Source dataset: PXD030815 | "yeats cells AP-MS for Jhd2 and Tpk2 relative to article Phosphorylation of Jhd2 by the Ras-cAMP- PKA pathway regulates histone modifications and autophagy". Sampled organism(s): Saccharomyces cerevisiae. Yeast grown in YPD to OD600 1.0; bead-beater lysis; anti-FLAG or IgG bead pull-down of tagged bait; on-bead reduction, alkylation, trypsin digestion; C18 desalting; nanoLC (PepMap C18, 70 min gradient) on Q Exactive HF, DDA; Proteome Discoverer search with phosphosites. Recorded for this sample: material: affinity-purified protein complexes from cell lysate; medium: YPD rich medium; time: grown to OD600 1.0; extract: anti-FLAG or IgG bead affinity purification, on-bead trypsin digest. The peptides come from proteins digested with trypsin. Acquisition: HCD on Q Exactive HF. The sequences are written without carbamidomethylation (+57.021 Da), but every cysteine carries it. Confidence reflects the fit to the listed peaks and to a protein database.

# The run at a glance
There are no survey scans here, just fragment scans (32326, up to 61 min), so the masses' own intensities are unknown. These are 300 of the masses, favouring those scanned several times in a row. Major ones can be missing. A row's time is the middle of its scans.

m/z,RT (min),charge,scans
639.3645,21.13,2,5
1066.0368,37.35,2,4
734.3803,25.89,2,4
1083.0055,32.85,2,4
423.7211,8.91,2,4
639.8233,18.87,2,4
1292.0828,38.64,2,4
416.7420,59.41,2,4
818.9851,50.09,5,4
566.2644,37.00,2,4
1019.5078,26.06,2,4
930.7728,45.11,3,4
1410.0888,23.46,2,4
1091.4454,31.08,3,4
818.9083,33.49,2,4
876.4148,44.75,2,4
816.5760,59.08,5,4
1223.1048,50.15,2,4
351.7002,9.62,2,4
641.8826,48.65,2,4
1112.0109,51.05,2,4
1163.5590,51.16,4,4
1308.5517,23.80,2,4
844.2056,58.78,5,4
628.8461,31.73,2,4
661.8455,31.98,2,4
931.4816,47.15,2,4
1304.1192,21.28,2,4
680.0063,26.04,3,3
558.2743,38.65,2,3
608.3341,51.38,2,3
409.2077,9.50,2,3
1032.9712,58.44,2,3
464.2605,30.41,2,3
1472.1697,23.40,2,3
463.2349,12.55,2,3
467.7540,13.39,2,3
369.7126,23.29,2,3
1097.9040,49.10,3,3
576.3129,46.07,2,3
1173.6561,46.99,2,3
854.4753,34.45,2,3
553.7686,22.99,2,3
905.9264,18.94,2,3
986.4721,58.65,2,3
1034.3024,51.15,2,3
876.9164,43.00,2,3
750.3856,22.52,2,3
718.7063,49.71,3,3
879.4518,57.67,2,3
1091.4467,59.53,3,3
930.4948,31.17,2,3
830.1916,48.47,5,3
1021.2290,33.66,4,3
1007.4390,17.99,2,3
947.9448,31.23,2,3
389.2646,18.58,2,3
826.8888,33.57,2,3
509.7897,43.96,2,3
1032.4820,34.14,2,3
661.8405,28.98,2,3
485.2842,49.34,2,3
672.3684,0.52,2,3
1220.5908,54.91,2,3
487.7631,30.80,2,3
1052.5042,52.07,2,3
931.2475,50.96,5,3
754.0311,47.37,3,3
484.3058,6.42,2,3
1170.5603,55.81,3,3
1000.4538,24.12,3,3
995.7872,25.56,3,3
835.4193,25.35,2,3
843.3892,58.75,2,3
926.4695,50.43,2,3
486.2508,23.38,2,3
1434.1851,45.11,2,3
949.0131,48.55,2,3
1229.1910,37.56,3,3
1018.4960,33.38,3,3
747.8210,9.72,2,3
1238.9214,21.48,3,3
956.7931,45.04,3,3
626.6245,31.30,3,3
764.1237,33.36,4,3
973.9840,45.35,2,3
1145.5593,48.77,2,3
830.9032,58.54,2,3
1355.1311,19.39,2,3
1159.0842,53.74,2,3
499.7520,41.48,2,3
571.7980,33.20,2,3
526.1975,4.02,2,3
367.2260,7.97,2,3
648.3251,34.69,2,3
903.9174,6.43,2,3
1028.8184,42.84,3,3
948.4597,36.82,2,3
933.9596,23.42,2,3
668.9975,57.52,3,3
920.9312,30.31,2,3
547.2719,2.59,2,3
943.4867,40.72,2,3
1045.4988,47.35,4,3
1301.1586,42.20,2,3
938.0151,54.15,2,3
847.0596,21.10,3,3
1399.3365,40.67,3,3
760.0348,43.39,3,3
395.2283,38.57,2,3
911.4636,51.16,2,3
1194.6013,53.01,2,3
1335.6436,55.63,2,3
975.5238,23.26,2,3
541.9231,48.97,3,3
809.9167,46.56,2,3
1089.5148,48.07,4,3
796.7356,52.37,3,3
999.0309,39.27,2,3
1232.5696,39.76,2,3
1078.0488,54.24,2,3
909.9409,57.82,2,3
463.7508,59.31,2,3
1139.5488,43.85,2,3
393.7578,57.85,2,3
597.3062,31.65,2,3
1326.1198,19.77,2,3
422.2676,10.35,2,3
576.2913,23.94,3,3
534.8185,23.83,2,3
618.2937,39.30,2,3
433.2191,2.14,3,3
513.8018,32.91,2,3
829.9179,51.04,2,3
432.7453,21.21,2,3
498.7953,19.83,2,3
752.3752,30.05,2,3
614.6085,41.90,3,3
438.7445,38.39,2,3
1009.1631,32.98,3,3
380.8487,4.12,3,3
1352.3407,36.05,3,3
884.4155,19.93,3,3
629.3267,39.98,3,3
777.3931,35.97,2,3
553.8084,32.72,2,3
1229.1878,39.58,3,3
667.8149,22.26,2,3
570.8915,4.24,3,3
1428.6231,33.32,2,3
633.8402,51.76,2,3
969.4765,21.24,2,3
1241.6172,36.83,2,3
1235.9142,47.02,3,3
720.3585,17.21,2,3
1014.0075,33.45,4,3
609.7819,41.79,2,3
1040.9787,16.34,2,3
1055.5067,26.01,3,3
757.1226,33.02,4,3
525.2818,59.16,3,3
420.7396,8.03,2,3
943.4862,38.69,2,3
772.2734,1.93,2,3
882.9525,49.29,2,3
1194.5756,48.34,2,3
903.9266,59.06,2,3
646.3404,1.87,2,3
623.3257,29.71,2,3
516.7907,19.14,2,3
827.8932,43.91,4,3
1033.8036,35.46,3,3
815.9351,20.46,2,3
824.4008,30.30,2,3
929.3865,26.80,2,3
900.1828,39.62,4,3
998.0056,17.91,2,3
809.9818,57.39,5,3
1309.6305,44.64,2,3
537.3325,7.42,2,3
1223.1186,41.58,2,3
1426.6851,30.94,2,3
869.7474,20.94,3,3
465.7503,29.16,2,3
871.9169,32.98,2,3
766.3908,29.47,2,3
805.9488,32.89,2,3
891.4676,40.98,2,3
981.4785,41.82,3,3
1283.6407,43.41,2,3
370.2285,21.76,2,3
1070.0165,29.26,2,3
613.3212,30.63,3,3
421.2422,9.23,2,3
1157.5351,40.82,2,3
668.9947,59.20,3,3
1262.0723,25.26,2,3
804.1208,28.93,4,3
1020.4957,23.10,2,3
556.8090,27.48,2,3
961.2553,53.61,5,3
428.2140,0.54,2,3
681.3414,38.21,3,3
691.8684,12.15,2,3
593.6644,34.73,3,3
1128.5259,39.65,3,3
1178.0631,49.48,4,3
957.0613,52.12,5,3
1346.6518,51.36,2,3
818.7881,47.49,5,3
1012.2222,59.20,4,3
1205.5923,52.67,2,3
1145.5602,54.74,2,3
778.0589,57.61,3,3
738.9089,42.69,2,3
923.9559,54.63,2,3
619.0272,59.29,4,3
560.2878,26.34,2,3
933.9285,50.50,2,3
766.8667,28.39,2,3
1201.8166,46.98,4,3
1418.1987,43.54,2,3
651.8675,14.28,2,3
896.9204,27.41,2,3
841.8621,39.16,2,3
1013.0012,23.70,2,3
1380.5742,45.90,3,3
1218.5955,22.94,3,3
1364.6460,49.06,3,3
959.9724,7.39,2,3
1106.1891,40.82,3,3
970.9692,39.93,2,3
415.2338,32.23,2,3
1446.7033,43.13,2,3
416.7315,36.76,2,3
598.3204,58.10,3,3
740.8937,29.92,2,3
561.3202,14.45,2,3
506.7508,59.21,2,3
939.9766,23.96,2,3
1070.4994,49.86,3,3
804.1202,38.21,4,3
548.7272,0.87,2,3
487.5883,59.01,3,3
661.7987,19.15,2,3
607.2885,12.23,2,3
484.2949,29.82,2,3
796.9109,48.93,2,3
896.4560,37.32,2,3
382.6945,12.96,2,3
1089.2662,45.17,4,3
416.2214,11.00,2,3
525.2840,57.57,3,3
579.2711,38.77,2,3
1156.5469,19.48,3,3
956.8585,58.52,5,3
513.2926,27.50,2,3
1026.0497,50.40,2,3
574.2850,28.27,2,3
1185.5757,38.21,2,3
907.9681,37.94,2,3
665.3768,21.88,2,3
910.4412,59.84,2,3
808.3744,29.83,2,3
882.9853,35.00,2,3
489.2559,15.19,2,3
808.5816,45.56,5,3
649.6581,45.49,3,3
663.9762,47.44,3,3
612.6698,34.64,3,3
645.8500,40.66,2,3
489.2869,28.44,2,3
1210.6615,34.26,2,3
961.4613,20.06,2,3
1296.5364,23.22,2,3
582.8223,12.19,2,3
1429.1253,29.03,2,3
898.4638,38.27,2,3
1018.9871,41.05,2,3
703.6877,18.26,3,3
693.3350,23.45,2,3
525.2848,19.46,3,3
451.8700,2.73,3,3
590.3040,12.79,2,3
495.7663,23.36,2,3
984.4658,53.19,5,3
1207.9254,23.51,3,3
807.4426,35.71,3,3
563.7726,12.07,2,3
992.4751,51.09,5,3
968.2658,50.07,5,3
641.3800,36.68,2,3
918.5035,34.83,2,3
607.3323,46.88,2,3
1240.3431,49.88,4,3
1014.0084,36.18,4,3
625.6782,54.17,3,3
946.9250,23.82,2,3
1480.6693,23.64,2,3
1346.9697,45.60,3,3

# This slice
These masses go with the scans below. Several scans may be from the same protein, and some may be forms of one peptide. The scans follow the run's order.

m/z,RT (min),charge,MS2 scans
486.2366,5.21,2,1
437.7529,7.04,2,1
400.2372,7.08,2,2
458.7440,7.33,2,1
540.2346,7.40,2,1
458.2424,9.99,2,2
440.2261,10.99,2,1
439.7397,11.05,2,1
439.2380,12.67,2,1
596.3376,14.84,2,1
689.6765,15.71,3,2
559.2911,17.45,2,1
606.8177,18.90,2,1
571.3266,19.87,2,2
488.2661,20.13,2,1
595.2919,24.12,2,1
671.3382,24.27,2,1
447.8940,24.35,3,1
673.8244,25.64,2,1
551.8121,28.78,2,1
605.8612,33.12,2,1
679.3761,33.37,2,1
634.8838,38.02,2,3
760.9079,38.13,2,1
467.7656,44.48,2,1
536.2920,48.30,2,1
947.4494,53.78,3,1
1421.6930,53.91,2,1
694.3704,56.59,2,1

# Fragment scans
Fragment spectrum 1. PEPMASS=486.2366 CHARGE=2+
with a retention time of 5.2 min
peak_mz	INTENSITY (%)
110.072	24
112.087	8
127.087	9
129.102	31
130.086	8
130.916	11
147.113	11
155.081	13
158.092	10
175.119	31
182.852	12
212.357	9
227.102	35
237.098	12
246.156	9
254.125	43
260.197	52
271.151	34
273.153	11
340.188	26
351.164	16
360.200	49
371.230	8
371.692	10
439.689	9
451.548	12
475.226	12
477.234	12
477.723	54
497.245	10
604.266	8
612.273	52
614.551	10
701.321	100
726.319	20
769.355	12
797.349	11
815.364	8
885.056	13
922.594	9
Annotated peaks: 175.12 -> y(1) +R, 246.16 -> y(2) +A, 360.20 -> y(3) +N, 475.23 -> y(4) +D, 604.27 -> y(5) +E, 701.32 -> y(6) +P, 351.16 -> y(6) 2+, 271.15 -> b(2) +NR, 497.25 -> b(4) +PE, 612.27 -> b(5) +D, 726.32 -> b(6) +N, 797.35 -> b(7) +A, 158.09 -> y(1)-NH3, 254.13 -> b(2)-NH3, 769.36 -> a(7), 477.23 -> parent-H2O 2+, 477.72 -> parent-NH3 2+, 227.10 -> internal PE, 112.09 -> imm R-NH3
Leading candidate: NRPEDNAR (confident, 99%)
From: Glycine--tRNA ligase 1, mitochondrial (GRS1, P38088)

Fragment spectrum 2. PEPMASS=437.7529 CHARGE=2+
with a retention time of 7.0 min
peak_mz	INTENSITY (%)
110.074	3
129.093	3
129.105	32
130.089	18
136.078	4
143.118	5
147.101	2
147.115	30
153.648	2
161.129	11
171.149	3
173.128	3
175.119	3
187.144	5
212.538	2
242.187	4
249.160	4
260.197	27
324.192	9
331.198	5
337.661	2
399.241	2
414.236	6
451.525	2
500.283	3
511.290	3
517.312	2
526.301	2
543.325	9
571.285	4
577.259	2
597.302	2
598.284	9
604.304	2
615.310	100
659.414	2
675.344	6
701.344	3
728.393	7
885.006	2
Annotated peaks: 147.12 -> y(1) +K, 260.20 -> y(2) +I, 500.28 -> b(4), 615.31 -> b(5) +D, 728.39 -> b(6) +I, 130.09 -> y(1)-NH3, 242.19 -> y(2)-H2O, 597.30 -> b(5)-H2O, 598.28 -> b(5)-NH3
Leading candidate: RLTEDIK (tentative, 55%) / REITDIK (doubtful, 5%)
Different peptides fit this precursor.

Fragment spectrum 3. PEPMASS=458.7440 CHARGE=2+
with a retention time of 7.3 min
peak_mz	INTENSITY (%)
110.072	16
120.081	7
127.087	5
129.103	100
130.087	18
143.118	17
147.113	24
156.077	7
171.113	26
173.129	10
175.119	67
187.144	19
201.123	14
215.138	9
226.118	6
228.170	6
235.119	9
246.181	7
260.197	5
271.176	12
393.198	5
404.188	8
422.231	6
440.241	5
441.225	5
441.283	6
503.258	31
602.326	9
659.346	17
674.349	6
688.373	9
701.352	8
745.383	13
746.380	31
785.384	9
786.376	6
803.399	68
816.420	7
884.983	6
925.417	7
Annotated peaks: 175.12 -> y(1) +R, 404.19 -> y(3) +ND, 503.26 -> y(4) +V, 602.33 -> y(5) +V, 659.35 -> y(6) +G, 746.38 -> y(7) +S, 803.40 -> y(8) +G, 171.11 -> b(2) +IG, 785.38 -> y(8)-H2O, 786.38 -> y(8)-NH3, 393.20 -> y(8)-H2O 2+, 143.12 -> a(2)
Leading candidate: IGSGVVNDR (confident, 99%)
From: Ribose-phosphate pyrophosphokinase 3 (PRS3, P38689)

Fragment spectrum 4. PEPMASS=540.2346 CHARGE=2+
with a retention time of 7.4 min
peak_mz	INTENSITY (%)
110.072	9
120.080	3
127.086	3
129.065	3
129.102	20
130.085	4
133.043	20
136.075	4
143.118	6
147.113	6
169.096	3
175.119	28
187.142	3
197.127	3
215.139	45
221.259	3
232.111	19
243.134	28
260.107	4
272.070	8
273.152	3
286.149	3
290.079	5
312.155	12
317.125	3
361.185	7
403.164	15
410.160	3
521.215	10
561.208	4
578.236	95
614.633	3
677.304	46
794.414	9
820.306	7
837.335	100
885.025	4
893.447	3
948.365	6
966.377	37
Annotated peaks: 175.12 -> y(1) +R, 361.19 -> y(3) +AD, 521.22 -> y(4) +C, 578.24 -> y(5) +G, 677.30 -> y(6) +V, 837.34 -> y(7) +C, 966.38 -> y(8) +E, 243.13 -> b(2) +IE, 403.16 -> b(3) +C, 561.21 -> y(5)-NH3, 820.31 -> y(7)-NH3, 948.37 -> y(8)-H2O, 215.14 -> a(2), 232.11 -> internal CV-CO, 260.11 -> internal CV, 272.07 -> internal EC-H2O, 290.08 -> internal EC, 133.04 -> imm C(cam)
Leading candidate: IECVGCADR (confident, 99%)
From: Glycine--tRNA ligase 1, mitochondrial (GRS1, P38088) (or a close relative)

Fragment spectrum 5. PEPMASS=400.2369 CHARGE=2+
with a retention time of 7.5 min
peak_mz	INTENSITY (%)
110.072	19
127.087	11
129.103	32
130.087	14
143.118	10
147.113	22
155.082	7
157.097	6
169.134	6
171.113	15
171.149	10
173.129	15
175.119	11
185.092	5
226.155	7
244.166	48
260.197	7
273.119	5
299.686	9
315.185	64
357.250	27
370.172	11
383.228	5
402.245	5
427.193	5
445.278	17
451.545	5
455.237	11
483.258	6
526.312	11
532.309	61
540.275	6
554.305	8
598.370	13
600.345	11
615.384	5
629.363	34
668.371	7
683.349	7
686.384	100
Annotated peaks: 147.11 -> y(1) +K, 260.20 -> y(2) +L, 445.28 -> y(4) +GQ, 532.31 -> y(5) +S, 629.36 -> y(6) +P, 315.19 -> y(6) 2+, 686.38 -> y(7) +G, 171.11 -> b(2) +IG, 540.28 -> b(6), 129.10 -> y(1)-H2O, 130.09 -> y(1)-NH3, 668.37 -> y(7)-H2O, 143.12 -> a(2), 127.09 -> internal GP-CO, 155.08 -> internal GP, 157.10 -> internal PS-CO, 185.09 -> internal PS, 273.12 -> internal SGQ, 370.17 -> internal PSGQ, 483.26 -> internal PSGQL
Leading candidate: IGPSGQLK (confident, 99%)
From: Glycine--tRNA ligase 1, mitochondrial (GRS1, P38088)

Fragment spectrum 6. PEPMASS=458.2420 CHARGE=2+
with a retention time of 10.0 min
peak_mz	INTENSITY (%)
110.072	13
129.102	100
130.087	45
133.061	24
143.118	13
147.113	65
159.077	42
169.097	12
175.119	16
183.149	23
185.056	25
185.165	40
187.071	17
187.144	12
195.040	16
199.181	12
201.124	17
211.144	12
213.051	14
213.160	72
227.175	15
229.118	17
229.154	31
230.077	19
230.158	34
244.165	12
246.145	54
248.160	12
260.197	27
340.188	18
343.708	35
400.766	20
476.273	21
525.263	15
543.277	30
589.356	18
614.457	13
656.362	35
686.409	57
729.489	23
Annotated peaks: 147.11 -> y(1) +K, 248.16 -> y(2) +T, 476.27 -> y(4) +EV, 589.36 -> y(5) +I, 686.41 -> y(6) +P, 343.71 -> y(6) 2+, 230.08 -> b(2) +DN, 129.10 -> y(1)-H2O, 130.09 -> y(1)-NH3, 213.05 -> b(2)-NH3, 340.19 -> internal PIE
Leading candidate: DNPIEVTK (confident, 99%)
From: Glycine--tRNA ligase 1, mitochondrial (GRS1, P38088)

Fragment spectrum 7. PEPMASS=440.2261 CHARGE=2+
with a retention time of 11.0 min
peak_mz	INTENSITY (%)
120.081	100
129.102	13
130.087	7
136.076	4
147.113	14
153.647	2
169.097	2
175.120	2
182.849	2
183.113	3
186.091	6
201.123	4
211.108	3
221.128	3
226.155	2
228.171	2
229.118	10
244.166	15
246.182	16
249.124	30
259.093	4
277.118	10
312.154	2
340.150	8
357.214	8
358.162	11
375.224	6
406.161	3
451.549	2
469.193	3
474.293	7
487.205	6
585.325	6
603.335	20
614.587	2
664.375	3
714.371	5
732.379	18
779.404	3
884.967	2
Annotated peaks: 147.11 -> y(1) +K, 246.18 -> y(2) +V, 375.22 -> y(3) +E, 474.29 -> y(4) +V, 603.34 -> y(5) +E, 732.38 -> y(6) +E, 277.12 -> b(2) +FE, 406.16 -> b(3) +E, 129.10 -> y(1)-H2O, 130.09 -> y(1)-NH3, 228.17 -> y(2)-H2O, 357.21 -> y(3)-H2O, 585.33 -> y(5)-H2O, 714.37 -> y(6)-H2O, 249.12 -> a(2), 201.12 -> internal EV-CO, 211.11 -> internal EV-H2O, 229.12 -> internal EV, 259.09 -> internal EE, 340.15 -> internal EEV-H2O, 358.16 -> internal EEV, 487.21 -> internal EEVE, 120.08 -> imm F
Leading candidate: FEEVEVK (confident, 99%)
From: Small ribosomal subunit protein uS7 (RPS5, P26783)

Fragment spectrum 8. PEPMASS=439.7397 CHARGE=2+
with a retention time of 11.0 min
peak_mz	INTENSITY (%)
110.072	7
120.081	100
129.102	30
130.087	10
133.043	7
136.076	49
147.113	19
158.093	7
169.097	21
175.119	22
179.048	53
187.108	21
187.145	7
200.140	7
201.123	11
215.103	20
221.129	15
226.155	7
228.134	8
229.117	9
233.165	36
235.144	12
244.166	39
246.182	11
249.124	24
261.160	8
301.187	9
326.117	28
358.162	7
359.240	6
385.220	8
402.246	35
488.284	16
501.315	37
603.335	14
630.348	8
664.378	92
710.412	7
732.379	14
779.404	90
Annotated peaks: 175.12 -> y(1) +R, 402.25 -> y(3) +QV, 501.32 -> y(4) +V, 664.38 -> y(5) +Y, 779.40 -> y(6) +D, 215.10 -> b(2) +VD, 158.09 -> y(1)-NH3, 385.22 -> y(3)-NH3, 187.11 -> a(2), 200.14 -> internal VQ-CO, 228.13 -> internal VQ, 136.08 -> imm Y
Leading candidate: VDYVQVR (confident, 99%)
From: Small ribosomal subunit protein uS7 (RPS5, P26783)

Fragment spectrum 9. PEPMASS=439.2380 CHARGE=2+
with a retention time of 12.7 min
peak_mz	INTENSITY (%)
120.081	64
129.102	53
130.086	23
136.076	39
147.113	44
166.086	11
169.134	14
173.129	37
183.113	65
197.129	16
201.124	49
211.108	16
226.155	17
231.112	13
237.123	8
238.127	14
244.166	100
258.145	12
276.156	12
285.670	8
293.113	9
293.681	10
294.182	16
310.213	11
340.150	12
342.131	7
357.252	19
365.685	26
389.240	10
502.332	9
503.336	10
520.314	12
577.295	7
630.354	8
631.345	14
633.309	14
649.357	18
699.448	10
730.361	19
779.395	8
Annotated peaks: 147.11 -> y(1) +K, 244.17 -> y(2) +P, 357.25 -> y(3) +L, 520.31 -> y(4) +Y, 649.36 -> y(5) +E, 129.10 -> y(1)-H2O, 130.09 -> y(1)-NH3, 226.16 -> y(2)-H2O, 631.35 -> y(5)-H2O, 211.11 -> b(2)-H2O, 340.15 -> b(3)-H2O, 201.12 -> a(2), 293.11 -> internal EY, 136.08 -> imm Y
Leading candidate: EVEYLPK (confident, 99%)
From: Cytosolic neutral trehalase (NTH1, P32356) (or a close relative)

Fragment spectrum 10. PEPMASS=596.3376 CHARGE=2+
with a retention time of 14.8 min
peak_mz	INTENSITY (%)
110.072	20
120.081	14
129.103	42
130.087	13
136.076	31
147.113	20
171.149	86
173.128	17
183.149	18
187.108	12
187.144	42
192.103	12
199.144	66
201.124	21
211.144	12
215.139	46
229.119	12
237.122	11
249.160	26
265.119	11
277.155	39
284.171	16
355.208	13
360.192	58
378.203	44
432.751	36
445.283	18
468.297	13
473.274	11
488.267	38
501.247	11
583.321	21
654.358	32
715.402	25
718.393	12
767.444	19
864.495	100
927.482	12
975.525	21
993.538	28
Annotated peaks: 147.11 -> y(1) +K, 284.17 -> y(2) +H, 355.21 -> y(3) +A, 468.30 -> y(4) +I, 583.32 -> y(5) +D, 654.36 -> y(6) +A, 767.44 -> y(7) +L, 864.50 -> y(8) +P, 432.75 -> y(8) 2+, 993.54 -> y(9) +E, 199.14 -> b(2) +VV, 129.10 -> y(1)-H2O, 130.09 -> y(1)-NH3, 975.53 -> y(9)-H2O, 488.27 -> y(9)-H2O 2+, 171.15 -> a(2), 183.15 -> internal PL-CO, 201.12 -> internal VE-CO, 211.14 -> internal PL, 229.12 -> internal VE, 110.07 -> imm H
Leading candidate: VVEPLADIAHK (confident, 99%)
From: Acetyl-CoA carboxylase (ACC1, Q00955)

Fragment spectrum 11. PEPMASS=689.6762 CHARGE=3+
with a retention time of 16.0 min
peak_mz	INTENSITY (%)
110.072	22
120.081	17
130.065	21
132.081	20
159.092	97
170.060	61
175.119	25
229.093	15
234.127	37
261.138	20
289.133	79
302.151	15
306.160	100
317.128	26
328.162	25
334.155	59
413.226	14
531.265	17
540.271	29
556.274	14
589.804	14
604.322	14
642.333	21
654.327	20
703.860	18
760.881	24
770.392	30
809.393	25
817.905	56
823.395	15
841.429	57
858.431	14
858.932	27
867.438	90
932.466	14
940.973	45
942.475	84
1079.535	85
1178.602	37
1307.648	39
Annotated peaks: 175.12 -> y(1) +R, 413.23 -> y(3) +TH, 642.33 -> y(5) +TQ, 770.39 -> y(6) +Q, 841.43 -> y(7) +A, 942.48 -> y(8) +T, 1079.54 -> y(9) +H, 540.27 -> y(9) 2+, 1178.60 -> y(10) +V, 589.80 -> y(10) 2+, 1307.65 -> y(11) +E, 654.33 -> y(11) 2+, 703.86 -> y(12) 2+ +V, 760.88 -> y(13) 2+ +N, 817.91 -> y(14) 2+ +N, 867.44 -> y(15) 2+ +V, 940.97 -> y(16) 2+ +F, 334.16 -> b(2) +WF, 531.27 -> y(9)-H2O 2+, 809.39 -> y(14)-NH3 2+, 858.43 -> y(15)-H2O 2+, 858.93 -> y(15)-NH3 2+, 932.47 -> y(16)-NH3 2+, 306.16 -> a(2), 229.09 -> internal NN, 328.16 -> internal VNN, 110.07 -> imm H, 120.08 -> imm F, 159.09 -> imm W
Leading candidate: WFVNNVEVHTAQTQTHR (confident, 99%)

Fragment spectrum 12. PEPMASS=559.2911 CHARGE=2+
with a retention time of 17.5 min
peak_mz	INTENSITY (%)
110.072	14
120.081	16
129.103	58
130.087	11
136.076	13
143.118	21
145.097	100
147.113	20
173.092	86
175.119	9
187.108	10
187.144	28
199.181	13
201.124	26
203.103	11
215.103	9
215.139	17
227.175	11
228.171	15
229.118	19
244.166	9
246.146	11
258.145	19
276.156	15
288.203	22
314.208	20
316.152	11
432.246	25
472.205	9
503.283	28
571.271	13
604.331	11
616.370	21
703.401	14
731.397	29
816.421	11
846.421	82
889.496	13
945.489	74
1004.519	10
Annotated peaks: 147.11 -> y(1) +K, 276.16 -> y(2) +E, 432.25 -> y(4) +GV, 503.28 -> y(5) +A, 616.37 -> y(6) +L, 731.40 -> y(7) +D, 846.42 -> y(8) +D, 945.49 -> y(9) +V, 173.09 -> b(2) +TA, 129.10 -> y(1)-H2O, 130.09 -> y(1)-NH3, 258.15 -> y(2)-H2O, 145.10 -> a(2), 244.17 -> a(3), 187.11 -> internal VD-CO, 201.12 -> internal DL-CO, 215.10 -> internal VD, 229.12 -> internal DL
Leading candidate: TAVDDLAGVEK (confident, 99%)
From: Acetyl-CoA carboxylase (ACC1, Q00955)

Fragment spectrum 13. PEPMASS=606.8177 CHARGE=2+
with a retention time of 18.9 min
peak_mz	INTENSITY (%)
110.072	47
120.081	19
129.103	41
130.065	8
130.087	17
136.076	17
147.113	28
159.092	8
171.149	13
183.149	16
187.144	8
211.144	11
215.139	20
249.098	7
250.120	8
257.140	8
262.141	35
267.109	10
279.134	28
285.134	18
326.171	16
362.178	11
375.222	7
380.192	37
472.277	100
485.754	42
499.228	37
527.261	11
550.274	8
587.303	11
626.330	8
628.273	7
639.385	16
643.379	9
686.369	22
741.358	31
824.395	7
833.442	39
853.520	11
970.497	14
Annotated peaks: 147.11 -> y(1) +K, 262.14 -> y(2) +D, 375.22 -> y(3) +L, 472.28 -> y(4) +P, 587.30 -> y(5) +D, 686.37 -> y(6) +V, 833.44 -> y(7) +F, 970.50 -> y(8) +H, 485.75 -> y(8) 2+, 550.27 -> y(9) 2+ +E, 380.19 -> b(3) +IEH, 527.26 -> b(4) +F, 626.33 -> b(5) +V, 741.36 -> b(6) +D, 129.10 -> y(1)-H2O, 130.09 -> y(1)-NH3, 362.18 -> b(3)-H2O, 215.14 -> a(2), 183.15 -> internal PL-CO, 211.14 -> internal PL, 249.10 -> internal EH-H2O, 257.14 -> internal HF-CO, 267.11 -> internal EH, 285.13 -> internal HF, 326.17 -> internal DPL, 499.23 -> internal HFVD, 110.07 -> imm H, 120.08 -> imm F
Leading candidate: IEHFVDPLDK (confident, 99%)
From: Glycine--tRNA ligase 1, mitochondrial (GRS1, P38088)

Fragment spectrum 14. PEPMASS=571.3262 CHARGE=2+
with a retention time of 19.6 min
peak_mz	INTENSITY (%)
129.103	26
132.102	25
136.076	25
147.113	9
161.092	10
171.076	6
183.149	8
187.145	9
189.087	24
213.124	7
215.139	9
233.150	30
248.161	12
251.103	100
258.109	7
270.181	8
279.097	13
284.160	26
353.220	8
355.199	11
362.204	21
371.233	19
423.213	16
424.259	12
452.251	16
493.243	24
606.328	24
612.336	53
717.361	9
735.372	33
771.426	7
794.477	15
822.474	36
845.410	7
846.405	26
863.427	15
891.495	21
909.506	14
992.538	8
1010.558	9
Annotated peaks: 132.10 -> y(1) +I, 233.15 -> y(2) +T, 771.43 -> y(8), 371.23 -> b(3) +KLE, 612.34 -> b(6) +PSG, 355.20 -> b(7) 2+ +P, 822.47 -> b(8) +I, 909.51 -> b(9) +S, 1010.56 -> b(10) +T, 215.14 -> y(2)-H2O, 353.22 -> b(3)-H2O, 891.50 -> b(9)-H2O, 992.54 -> b(10)-H2O, 794.48 -> a(8), 452.25 -> internal PSGPI
Leading candidate: KLEPSGPISTI (confident, 99%)

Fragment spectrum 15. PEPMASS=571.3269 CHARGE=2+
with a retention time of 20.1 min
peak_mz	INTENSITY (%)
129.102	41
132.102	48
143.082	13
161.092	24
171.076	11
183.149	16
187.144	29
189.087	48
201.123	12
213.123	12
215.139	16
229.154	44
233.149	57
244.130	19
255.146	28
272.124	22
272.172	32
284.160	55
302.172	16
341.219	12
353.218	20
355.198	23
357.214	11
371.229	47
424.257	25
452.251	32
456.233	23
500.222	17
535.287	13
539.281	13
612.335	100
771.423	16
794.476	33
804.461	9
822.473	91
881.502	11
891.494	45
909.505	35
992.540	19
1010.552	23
The same precursor as scan 14. Shared peaks include scan 14's b(6), b(7) 2+, b(8), b(9), b(10), y(1), y(2) and y(8).
Annotated peaks: 132.10 -> y(1) +I, 233.15 -> y(2) +T, 771.42 -> y(8), 371.23 -> b(3) +KLE, 612.34 -> b(6) +PSG, 355.20 -> b(7) 2+ +P, 822.47 -> b(8) +I, 909.51 -> b(9) +S, 1010.55 -> b(10) +T, 215.14 -> y(2)-H2O, 302.17 -> y(3)-H2O, 353.22 -> b(3)-H2O, 804.46 -> b(8)-H2O, 891.49 -> b(9)-H2O, 992.54 -> b(10)-H2O, 794.48 -> a(8), 161.09 -> internal ST-CO, 171.08 -> internal ST-H2O, 189.09 -> internal ST, 201.12 -> internal IS, 452.25 -> internal PSGPI, 539.28 -> internal PSGPIS
Leading candidate: KLEPSGPISTI (confident, 99%)

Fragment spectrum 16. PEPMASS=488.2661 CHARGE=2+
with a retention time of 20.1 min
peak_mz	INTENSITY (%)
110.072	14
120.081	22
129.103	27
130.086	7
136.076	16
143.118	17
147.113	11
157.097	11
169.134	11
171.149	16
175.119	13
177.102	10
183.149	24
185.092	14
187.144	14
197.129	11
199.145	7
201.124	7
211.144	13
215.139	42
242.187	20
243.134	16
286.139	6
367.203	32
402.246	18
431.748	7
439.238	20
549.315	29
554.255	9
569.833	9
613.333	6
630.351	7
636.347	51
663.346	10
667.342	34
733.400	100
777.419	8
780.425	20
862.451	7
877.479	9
Annotated peaks: 175.12 -> y(1) +R, 402.25 -> y(4) +GIG, 549.32 -> y(5) +F, 636.35 -> y(6) +S, 733.40 -> y(7) +P, 367.20 -> y(7) 2+, 243.13 -> b(2) +IE, 215.14 -> a(2), 157.10 -> internal PS-CO, 185.09 -> internal PS, 120.08 -> imm F
Leading candidate: IEPSFGIGR (fairly confident, 90%) / IEPSFGLGR (doubtful, 10%)
These differ only by I and L, which have the same mass.
From: Glycine--tRNA ligase 1, mitochondrial (GRS1, P38088) (or a close relative)

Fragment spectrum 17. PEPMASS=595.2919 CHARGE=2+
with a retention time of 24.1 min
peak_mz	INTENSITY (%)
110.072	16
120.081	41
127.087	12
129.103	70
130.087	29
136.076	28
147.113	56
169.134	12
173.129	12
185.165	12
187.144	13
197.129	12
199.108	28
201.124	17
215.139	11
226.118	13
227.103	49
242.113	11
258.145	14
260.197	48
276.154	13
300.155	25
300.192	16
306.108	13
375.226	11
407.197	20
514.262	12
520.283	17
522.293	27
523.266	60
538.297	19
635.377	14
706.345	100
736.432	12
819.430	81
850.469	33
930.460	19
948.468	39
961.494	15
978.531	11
Annotated peaks: 147.11 -> y(1) +K, 276.15 -> y(2) +E, 407.20 -> y(3) +M, 520.28 -> y(4) +L, 706.35 -> y(6) +GE, 819.43 -> y(7) +L, 948.47 -> y(8) +E, 523.27 -> y(9) 2+ +P, 242.11 -> b(3) +SGP, 129.10 -> y(1)-H2O, 130.09 -> y(1)-NH3, 258.15 -> y(2)-H2O, 930.46 -> y(8)-H2O, 514.26 -> y(9)-H2O 2+, 199.11 -> internal PE-CO, 227.10 -> internal PE, 300.16 -> internal ELG
Leading candidate: SGPELGELMEK (confident, 99%)
From: Glycine--tRNA ligase 1, mitochondrial (GRS1, P38088)

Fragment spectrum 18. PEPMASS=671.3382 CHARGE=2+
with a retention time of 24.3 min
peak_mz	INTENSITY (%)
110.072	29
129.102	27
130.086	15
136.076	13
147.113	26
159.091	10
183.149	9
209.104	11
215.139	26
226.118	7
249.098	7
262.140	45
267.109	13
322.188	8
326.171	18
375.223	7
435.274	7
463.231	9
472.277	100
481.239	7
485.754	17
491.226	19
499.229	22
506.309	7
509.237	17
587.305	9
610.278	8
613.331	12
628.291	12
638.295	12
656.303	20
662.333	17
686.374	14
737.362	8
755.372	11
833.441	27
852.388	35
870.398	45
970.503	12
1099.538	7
Against scan 13, the neutral mass is about 129.04 Da heavier. Shared peaks include that scan's y(2), y(3), y(4), y(5), y(6), y(7), y(8) and y(8) 2+. Shifted by that mass: scan 13's b(3) to 509.24 (b(4) here), b(4) to 656.30 (b(5) here), b(5) to 755.37 (b(6) here), b(6) to 870.40 (b(7) here).
Annotated peaks: 147.11 -> y(1) +K, 262.14 -> y(2) +D, 375.22 -> y(3) +L, 472.28 -> y(4) +P, 587.31 -> y(5) +D, 686.37 -> y(6) +V, 833.44 -> y(7) +F, 970.50 -> y(8) +H, 485.75 -> y(8) 2+, 1099.54 -> y(9) +E, 509.24 -> b(4), 656.30 -> b(5) +F, 755.37 -> b(6) +V, 870.40 -> b(7) +D, 129.10 -> y(1)-H2O, 130.09 -> y(1)-NH3, 491.23 -> b(4)-H2O, 638.30 -> b(5)-H2O, 737.36 -> b(6)-H2O, 852.39 -> b(7)-H2O, 215.14 -> a(2), 481.24 -> a(4), 662.33 -> parent-H2O 2+, 249.10 -> internal EH-H2O, 267.11 -> internal EH, 326.17 -> internal DPL, 499.23 -> internal HFVD, 110.07 -> imm H
Leading candidate: EIEHFVDPLDK (confident, 99%)
From: Glycine--tRNA ligase 1, mitochondrial (GRS1, P38088)

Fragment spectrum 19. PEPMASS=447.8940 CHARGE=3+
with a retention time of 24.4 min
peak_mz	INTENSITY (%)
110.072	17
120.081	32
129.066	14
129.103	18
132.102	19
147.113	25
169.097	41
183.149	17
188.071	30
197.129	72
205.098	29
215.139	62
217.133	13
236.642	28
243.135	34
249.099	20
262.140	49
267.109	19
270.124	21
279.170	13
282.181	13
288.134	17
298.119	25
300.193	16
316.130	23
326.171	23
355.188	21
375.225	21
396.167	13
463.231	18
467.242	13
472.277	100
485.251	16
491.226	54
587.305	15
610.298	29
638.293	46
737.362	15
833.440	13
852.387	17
The same neutral mass as scan 18, in a different charge state and at about the same time. The peaks in common include that scan's y(1), y(2), y(3), y(4), y(5) and y(7).
Annotated peaks: 147.11 -> y(1) +K, 262.14 -> y(2) +D, 375.23 -> y(3) +L, 472.28 -> y(4) +P, 236.64 -> y(4) 2+, 587.31 -> y(5) +D, 833.44 -> y(7) +FV, 243.14 -> b(2) +EI, 129.10 -> y(1)-H2O, 491.23 -> b(4)-H2O, 638.29 -> b(5)-H2O, 737.36 -> b(6)-H2O, 852.39 -> b(7)-H2O, 215.14 -> a(2), 249.10 -> internal EH-H2O, 267.11 -> internal EH, 326.17 -> internal DPL, 110.07 -> imm H, 120.08 -> imm F
Leading candidate: EIEHFVDPLDK (confident, 99%)
From: Glycine--tRNA ligase 1, mitochondrial (GRS1, P38088)

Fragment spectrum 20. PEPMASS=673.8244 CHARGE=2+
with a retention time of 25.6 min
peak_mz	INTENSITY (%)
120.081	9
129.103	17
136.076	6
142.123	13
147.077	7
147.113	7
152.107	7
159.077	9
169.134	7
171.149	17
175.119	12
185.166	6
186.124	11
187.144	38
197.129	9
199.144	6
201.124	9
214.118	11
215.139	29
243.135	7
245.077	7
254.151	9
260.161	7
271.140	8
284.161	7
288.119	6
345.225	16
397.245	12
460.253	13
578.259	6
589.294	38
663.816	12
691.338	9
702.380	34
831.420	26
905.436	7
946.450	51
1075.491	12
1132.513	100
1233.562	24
Annotated peaks: 175.12 -> y(1) +R, 345.23 -> y(3) +AV, 460.25 -> y(4) +D, 589.29 -> y(5) +E, 702.38 -> y(6) +I, 831.42 -> y(7) +E, 946.45 -> y(8) +D, 1075.49 -> y(9) +E, 1132.51 -> y(10) +G, 1233.56 -> y(11) +T, 215.14 -> b(2) +LT, 197.13 -> b(2)-H2O, 254.15 -> b(3)-H2O, 187.14 -> a(2), 159.08 -> internal TG, 243.14 -> internal EI, 245.08 -> internal ED, 288.12 -> internal TGE
Leading candidate: LTGEDEIEDAVR (confident, 99%)
From: Pre-mRNA-splicing factor ATP-dependent RNA helicase PRP43 (PRP43, P53131)

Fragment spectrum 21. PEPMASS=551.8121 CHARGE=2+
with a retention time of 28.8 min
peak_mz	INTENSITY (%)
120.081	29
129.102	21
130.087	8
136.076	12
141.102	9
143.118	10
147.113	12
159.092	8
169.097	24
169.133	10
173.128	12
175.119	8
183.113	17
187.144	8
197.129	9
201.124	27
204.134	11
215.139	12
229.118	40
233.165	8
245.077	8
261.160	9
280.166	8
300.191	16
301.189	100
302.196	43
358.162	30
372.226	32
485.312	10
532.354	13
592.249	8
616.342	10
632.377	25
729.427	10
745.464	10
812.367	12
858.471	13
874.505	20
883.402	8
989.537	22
Annotated peaks: 147.11 -> y(1) +K, 204.13 -> y(2) +G, 301.19 -> y(3) +P, 372.23 -> y(4) +A, 485.31 -> y(5) +I, 632.38 -> y(6) +F, 745.46 -> y(7) +L, 874.51 -> y(8) +E, 989.54 -> y(9) +D, 229.12 -> b(2) +LD, 358.16 -> b(3) +E, 129.10 -> y(1)-H2O, 130.09 -> y(1)-NH3, 201.12 -> a(2), 141.10 -> internal AP-CO, 169.10 -> internal AP, 233.17 -> internal LF-CO, 245.08 -> internal DE, 261.16 -> internal LF, 120.08 -> imm F
Leading candidate: LDELFIAPGK (confident, 99%)
From: rRNA 2'-O-methyltransferase fibrillarin (NOP1, P15646)

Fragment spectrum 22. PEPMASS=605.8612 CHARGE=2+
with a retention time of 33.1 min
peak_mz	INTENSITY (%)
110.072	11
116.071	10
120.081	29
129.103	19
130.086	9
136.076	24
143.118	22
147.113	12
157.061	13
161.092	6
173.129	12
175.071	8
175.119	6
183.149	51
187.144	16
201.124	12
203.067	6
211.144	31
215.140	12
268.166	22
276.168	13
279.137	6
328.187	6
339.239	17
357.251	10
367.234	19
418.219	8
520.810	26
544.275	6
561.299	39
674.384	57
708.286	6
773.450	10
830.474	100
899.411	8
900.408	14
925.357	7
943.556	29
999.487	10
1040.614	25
Annotated peaks: 175.12 -> y(1) +R, 276.17 -> y(2) +T, 561.30 -> y(5) +GVE, 674.38 -> y(6) +I, 773.45 -> y(7) +V, 830.47 -> y(8) +G, 943.56 -> y(9) +L, 1040.61 -> y(10) +P, 520.81 -> y(10) 2+, 268.17 -> b(3) +GIP, 544.28 -> y(5)-NH3, 143.12 -> a(2), 183.15 -> internal IP-CO, 211.14 -> internal IP, 367.23 -> internal PLGV
Leading candidate: GIPLGVIGVETR (confident, 99%)
From: Acetyl-CoA carboxylase (ACC1, Q00955)

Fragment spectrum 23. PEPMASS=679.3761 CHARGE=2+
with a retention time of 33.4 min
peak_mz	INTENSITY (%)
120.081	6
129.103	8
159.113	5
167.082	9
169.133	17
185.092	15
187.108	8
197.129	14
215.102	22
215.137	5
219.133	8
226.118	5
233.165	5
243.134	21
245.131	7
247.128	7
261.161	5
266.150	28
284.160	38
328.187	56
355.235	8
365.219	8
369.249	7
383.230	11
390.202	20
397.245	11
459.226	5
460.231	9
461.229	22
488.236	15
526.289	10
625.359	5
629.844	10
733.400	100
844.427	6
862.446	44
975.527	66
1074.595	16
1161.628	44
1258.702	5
Annotated peaks: 733.40 -> y(7), 862.45 -> y(8) +E, 975.53 -> y(9) +I, 1074.60 -> y(10) +V, 1161.63 -> y(11) +S, 629.84 -> y(12) 2+ +P, 197.13 -> b(2) +VP, 284.16 -> b(3) +S, 383.23 -> b(4) +V, 625.36 -> b(6) +IE, 844.43 -> y(8)-H2O, 266.15 -> b(3)-H2O, 365.22 -> b(4)-H2O, 169.13 -> a(2), 355.24 -> a(4), 159.11 -> internal SV-CO, 167.08 -> internal PS-H2O, 185.09 -> internal PS, 187.11 -> internal SV, 215.14 -> internal IE-CO, 243.13 -> internal IE, 397.25 -> internal PSVI, 526.29 -> internal PSVIE, 120.08 -> imm F
Leading candidate: VPSVIEPSFGIGR (confident, 99%)
From: Glycine--tRNA ligase 1, mitochondrial (GRS1, P38088)

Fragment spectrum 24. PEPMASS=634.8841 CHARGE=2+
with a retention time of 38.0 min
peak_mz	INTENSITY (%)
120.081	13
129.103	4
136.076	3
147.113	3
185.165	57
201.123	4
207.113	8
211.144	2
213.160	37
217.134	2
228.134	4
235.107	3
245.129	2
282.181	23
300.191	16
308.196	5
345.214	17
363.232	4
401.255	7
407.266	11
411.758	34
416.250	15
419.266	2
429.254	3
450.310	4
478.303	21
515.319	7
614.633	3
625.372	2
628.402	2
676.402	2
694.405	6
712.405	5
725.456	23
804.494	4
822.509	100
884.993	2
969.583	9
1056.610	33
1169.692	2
Annotated peaks: 147.11 -> y(1) +K, 345.21 -> y(3) +PT, 416.25 -> y(4) +A, 515.32 -> y(5) +V, 628.40 -> y(6) +L, 725.46 -> y(7) +P, 363.23 -> y(7) 2+, 822.51 -> y(8) +P, 411.76 -> y(8) 2+, 969.58 -> y(9) +F, 1056.61 -> y(10) +S, 1169.69 -> y(11) +L, 213.16 -> b(2) +VL, 300.19 -> b(3) +S, 129.10 -> y(1)-H2O, 804.49 -> y(8)-H2O, 282.18 -> b(3)-H2O, 429.25 -> b(4)-H2O, 185.17 -> a(2), 201.12 -> internal LS, 207.11 -> internal SF-CO, 211.14 -> internal PL, 217.13 -> internal FP-CO, 235.11 -> internal SF, 245.13 -> internal FP, 308.20 -> internal PPL, 407.27 -> internal PPLV, 478.30 -> internal PPLVA, 120.08 -> imm F
Leading candidate: VLSFPPLVAPTK (confident, 99%)
From: Glycine--tRNA ligase 1, mitochondrial (GRS1, P38088)

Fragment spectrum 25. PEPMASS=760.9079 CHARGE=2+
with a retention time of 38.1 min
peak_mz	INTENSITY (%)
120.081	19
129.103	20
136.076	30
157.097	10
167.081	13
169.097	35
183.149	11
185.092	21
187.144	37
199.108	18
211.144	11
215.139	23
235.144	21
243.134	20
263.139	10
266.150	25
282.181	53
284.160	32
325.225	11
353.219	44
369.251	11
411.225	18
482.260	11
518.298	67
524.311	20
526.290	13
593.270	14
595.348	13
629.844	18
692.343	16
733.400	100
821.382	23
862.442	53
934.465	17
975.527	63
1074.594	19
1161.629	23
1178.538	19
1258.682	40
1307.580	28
Compared with scan 23, the neutral mass is about 163.06 Da heavier. The peaks in common include scan 23's y(7), y(8), y(9), y(10), y(11) and y(12) 2+.
Annotated peaks: 733.40 -> y(7), 862.44 -> y(8) +E, 975.53 -> y(9) +I, 1074.59 -> y(10) +V, 1161.63 -> y(11) +S, 1258.68 -> y(12) +P, 629.84 -> y(12) 2+, 263.14 -> b(2) +YV, 235.14 -> a(2), 266.15 -> internal VPS-H2O, 284.16 -> internal VPS, 526.29 -> internal PSVIE, 120.08 -> imm F, 136.08 -> imm Y
Leading candidate: YVPSVIEPSFGIGR (fairly confident, 90%)
From: Glycine--tRNA ligase 1, mitochondrial (GRS1, P38088)

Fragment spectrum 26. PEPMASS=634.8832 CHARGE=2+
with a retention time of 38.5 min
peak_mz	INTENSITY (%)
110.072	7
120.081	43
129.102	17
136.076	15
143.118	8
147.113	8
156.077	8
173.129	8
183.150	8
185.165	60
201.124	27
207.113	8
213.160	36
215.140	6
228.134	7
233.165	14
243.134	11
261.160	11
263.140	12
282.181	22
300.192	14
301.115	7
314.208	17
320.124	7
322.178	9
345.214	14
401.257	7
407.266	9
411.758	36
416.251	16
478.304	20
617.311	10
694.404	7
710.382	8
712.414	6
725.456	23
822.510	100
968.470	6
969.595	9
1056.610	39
The same precursor as scan 24. Shared peaks include that scan's b(3), y(1), y(3), y(4), y(7), y(8), y(8) 2+ and y(10).
Annotated peaks: 147.11 -> y(1) +K, 345.21 -> y(3) +PT, 416.25 -> y(4) +A, 725.46 -> y(7) +PLV, 822.51 -> y(8) +P, 411.76 -> y(8) 2+, 1056.61 -> y(10) +SF, 213.16 -> b(2) +VL, 300.19 -> b(3) +S, 129.10 -> y(1)-H2O, 282.18 -> b(3)-H2O, 185.17 -> a(2), 173.13 -> internal LS-CO, 201.12 -> internal LS, 407.27 -> internal PPLV, 478.30 -> internal PPLVA, 120.08 -> imm F
Leading candidate: VLSFPPLVAPTK (confident, 99%)
From: Glycine--tRNA ligase 1, mitochondrial (GRS1, P38088)

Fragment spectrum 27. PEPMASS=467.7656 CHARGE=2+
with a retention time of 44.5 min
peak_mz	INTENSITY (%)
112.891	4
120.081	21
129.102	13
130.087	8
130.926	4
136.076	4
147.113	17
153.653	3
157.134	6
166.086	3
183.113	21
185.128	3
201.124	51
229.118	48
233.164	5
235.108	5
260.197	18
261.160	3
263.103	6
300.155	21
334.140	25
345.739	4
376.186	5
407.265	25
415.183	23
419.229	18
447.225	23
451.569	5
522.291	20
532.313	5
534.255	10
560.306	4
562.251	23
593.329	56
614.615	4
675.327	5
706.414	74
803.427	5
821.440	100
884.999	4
Annotated peaks: 147.11 -> y(1) +K, 260.20 -> y(2) +I, 407.27 -> y(3) +F, 522.29 -> y(4) +D, 593.33 -> y(5) +A, 706.41 -> y(6) +I, 821.44 -> y(7) +D, 229.12 -> b(2) +ID, 129.10 -> y(1)-H2O, 130.09 -> y(1)-NH3, 803.43 -> y(7)-H2O, 201.12 -> a(2), 157.13 -> internal IA-CO, 185.13 -> internal IA, 233.16 -> internal FI-CO, 235.11 -> internal DF-CO, 261.16 -> internal FI, 263.10 -> internal DF, 300.16 -> internal DIA, 334.14 -> internal ADF, 376.19 -> internal DFI, 415.18 -> internal DIAD, 447.23 -> internal IADF, 120.08 -> imm F
Leading candidate: IDIADFIK (confident, 99%)
From: Cytosolic neutral trehalase (NTH1, P32356)

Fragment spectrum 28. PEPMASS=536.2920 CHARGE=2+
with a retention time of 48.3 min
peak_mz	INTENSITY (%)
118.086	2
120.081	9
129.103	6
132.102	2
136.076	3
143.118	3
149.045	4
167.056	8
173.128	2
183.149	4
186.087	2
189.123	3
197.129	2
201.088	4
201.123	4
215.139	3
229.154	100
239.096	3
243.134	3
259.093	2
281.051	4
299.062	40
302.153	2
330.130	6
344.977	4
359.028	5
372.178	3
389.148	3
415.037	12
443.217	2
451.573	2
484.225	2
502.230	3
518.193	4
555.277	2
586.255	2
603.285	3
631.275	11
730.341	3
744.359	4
Annotated peaks: 132.10 -> y(1) +L, 229.15 -> y(2) +P, 302.15 -> b(3) +IGM, 502.23 -> b(5) +AE, 631.28 -> b(6) +E, 744.36 -> b(7) +I, 484.23 -> b(5)-H2O, 143.12 -> a(2), 603.29 -> a(6), 197.13 -> internal VP, 201.09 -> internal AE, 215.14 -> internal EI-CO, 243.13 -> internal EI, 259.09 -> internal EE, 330.13 -> internal AEE, 372.18 -> internal EEI, 389.15 -> internal GMAE
Leading candidate: IGMAEEIVPL (confident, 99%)
From: Acetyl-CoA carboxylase (ACC1, Q00955)

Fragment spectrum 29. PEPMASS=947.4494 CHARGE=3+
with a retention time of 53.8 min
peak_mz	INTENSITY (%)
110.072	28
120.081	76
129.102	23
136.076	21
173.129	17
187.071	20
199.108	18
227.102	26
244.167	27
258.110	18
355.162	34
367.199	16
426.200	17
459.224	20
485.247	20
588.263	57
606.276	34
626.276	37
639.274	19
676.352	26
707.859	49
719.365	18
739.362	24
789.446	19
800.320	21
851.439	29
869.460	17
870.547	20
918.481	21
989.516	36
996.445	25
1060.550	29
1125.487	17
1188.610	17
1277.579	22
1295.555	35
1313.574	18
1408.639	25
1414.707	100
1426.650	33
Annotated peaks: 676.35 -> y(6), 918.48 -> y(8) +EI, 989.52 -> y(9) +A, 1060.55 -> y(10) +A, 1188.61 -> y(11) +Q, 1414.71 -> y(13) +PE, 707.86 -> y(13) 2+, 800.32 -> b(7), 996.45 -> b(9) +PV, 1125.49 -> b(10) +E, 1313.57 -> b(12) +TS, 1426.65 -> b(13) +I, 129.10 -> y(1)-H2O, 1295.56 -> b(12)-H2O, 1408.64 -> b(13)-H2O, 199.11 -> internal PE-CO, 227.10 -> internal PE, 258.11 -> internal EQ, 355.16 -> internal PEQ, 426.20 -> internal PEQA, 626.28 -> internal PEQAAE, 110.07 -> imm H, 120.08 -> imm F
Leading candidate: FSSEHPDPVETSIPEQAAEIAEELSK (fairly confident, 90%)
From: Pre-mRNA-splicing factor ATP-dependent RNA helicase PRP43 (PRP43, P53131)

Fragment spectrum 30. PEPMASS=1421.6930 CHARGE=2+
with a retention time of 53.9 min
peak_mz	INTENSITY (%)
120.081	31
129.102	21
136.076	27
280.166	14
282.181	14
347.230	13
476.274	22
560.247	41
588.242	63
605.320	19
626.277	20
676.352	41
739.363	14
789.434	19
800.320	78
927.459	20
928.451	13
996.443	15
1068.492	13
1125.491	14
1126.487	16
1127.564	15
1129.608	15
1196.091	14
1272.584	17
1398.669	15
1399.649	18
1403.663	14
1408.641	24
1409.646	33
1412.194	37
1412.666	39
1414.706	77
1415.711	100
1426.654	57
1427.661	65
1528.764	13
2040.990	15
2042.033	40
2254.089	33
Annotated peaks: 347.23 -> y(3) +LSK, 476.27 -> y(4) +E, 605.32 -> y(5) +E, 676.35 -> y(6) +A, 789.43 -> y(7) +I, 1415.71 -> y(13), 1528.76 -> y(14) +I, 2042.03 -> y(19), 2254.09 -> y(21) +PD, 1127.56 -> y(21) 2+, 1196.09 -> y(22) 2+ +H, 588.24 -> b(5), 800.32 -> b(7) +PD, 996.44 -> b(9) +PV, 1125.49 -> b(10) +E, 1426.65 -> b(13) +TSI, 129.10 -> y(1)-H2O, 1398.67 -> y(13)-NH3, 1408.64 -> b(13)-H2O, 560.25 -> a(5), 1412.67 -> parent-NH3 2+, 120.08 -> imm F, 1126.49 -> b(10) isotope, 1409.65 -> b(13)-H2O isotope, 1427.66 -> b(13) isotope
Leading candidate: FSSEHPDPVETSIPEQ[Deamidated]AAEIAEELSK picked at isotope +1 (fairly confident, 90%)
From: Pre-mRNA-splicing factor ATP-dependent RNA helicase PRP43 (PRP43, P53131)

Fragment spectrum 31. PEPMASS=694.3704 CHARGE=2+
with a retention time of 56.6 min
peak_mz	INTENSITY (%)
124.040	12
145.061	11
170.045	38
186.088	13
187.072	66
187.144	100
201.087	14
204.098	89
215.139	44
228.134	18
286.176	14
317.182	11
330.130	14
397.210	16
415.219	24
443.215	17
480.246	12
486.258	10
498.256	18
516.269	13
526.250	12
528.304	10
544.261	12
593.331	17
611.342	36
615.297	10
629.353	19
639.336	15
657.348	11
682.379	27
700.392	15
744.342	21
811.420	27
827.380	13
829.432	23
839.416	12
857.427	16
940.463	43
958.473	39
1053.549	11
Annotated peaks: 204.10 -> y(2) +NA, 317.18 -> y(3) +I, 215.14 -> b(2) +TI, 286.18 -> b(3) +A, 415.22 -> b(4) +E, 516.27 -> b(5) +T, 629.35 -> b(6) +L, 700.39 -> b(7) +A, 829.43 -> b(8) +E, 958.47 -> b(9) +E, 186.09 -> y(2)-H2O, 187.07 -> y(2)-NH3, 397.21 -> b(4)-H2O, 498.26 -> b(5)-H2O, 611.34 -> b(6)-H2O, 682.38 -> b(7)-H2O, 811.42 -> b(8)-H2O, 940.46 -> b(9)-H2O, 1053.55 -> b(10)-H2O, 187.14 -> a(2), 201.09 -> internal AE, 228.13 -> internal IN, 330.13 -> internal AEE, 443.22 -> internal LAEE
Leading candidate: TIAETLAEELINA (confident, 99%)
From: Small ribosomal subunit protein uS7 (RPS5, P26783)

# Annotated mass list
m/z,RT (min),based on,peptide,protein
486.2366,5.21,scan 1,NRPEDNAR,GRS1
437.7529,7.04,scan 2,RLTEDIK (uncertain),-
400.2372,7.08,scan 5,IGPSGQLK,GRS1
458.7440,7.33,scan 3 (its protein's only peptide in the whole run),IGSGVVNDR,PRS3 (rests on one peptide)
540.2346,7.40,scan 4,IECVGCADR,GRS1 (or a close relative)
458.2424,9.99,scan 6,DNPIEVTK,GRS1
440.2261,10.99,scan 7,FEEVEVK,RPS5
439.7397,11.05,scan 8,VDYVQVR,RPS5
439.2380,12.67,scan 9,EVEYLPK,NTH1 (or a close relative)
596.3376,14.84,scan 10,VVEPLADIAHK,ACC1
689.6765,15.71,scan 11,WFVNNVEVHTAQTQTHR,-
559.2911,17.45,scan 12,TAVDDLAGVEK,ACC1
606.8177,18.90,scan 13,IEHFVDPLDK,GRS1
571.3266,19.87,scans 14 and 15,KLEPSGPISTI,-
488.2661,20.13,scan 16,IEPSFGIGR,GRS1 (or a close relative)
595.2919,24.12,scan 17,SGPELGELMEK,GRS1
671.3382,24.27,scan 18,EIEHFVDPLDK,GRS1
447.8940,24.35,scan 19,EIEHFVDPLDK,GRS1
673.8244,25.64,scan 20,LTGEDEIEDAVR,PRP43
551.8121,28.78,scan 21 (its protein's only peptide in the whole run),LDELFIAPGK,NOP1 (rests on one peptide)
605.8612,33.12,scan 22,GIPLGVIGVETR,ACC1
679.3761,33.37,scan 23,VPSVIEPSFGIGR,GRS1
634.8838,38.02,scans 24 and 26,VLSFPPLVAPTK,GRS1
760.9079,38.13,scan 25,YVPSVIEPSFGIGR,GRS1
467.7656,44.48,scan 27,IDIADFIK,NTH1
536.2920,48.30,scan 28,IGMAEEIVPL,ACC1
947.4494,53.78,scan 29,FSSEHPDPVETSIPEQAAEIAEELSK,PRP43
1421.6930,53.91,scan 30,FSSEHPDPVETSIPEQ[Deamidated]AAEIAEELSK picked at isotope +1,PRP43
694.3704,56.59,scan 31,TIAETLAEELINA,RPS5

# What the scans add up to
- Scans 1, 4, 5, 6, 13, 16, 17, 18, 19, 23, 24, 25 and 26: 11 peptides of Glycine--tRNA ligase 1, mitochondrial (GRS1, P38088). These scans cover residues 202-212, 238-245, 302-312, 409-417, 440-447, 525-538, 550-557 and 559-570 of its 690 residues. 2 of the peptides could also come from a close relative.
- Scans 7, 8 and 31: 3 peptides of Small ribosomal subunit protein uS7 (RPS5, P26783). These scans cover residues 48-54, 59-65 and 189-201 of its 225 residues.
- Scans 9 and 27: 2 peptides of Cytosolic neutral trehalase (NTH1, P32356). These scans cover residues 251-257 and 504-511 of its 751 residues. 1 of the peptides could also come from a close relative.
- Scans 10, 12, 22 and 28: 4 peptides of Acetyl-CoA carboxylase (ACC1, Q00955). These scans cover residues 903-913, 1629-1638, 1792-1802 and 1886-1897 of its 2233 residues.
- Scans 20, 29 and 30: 2 peptides of Pre-mRNA-splicing factor ATP-dependent RNA helicase PRP43 (PRP43, P53131). These scans cover residues 7-32 and 310-321 of its 767 residues.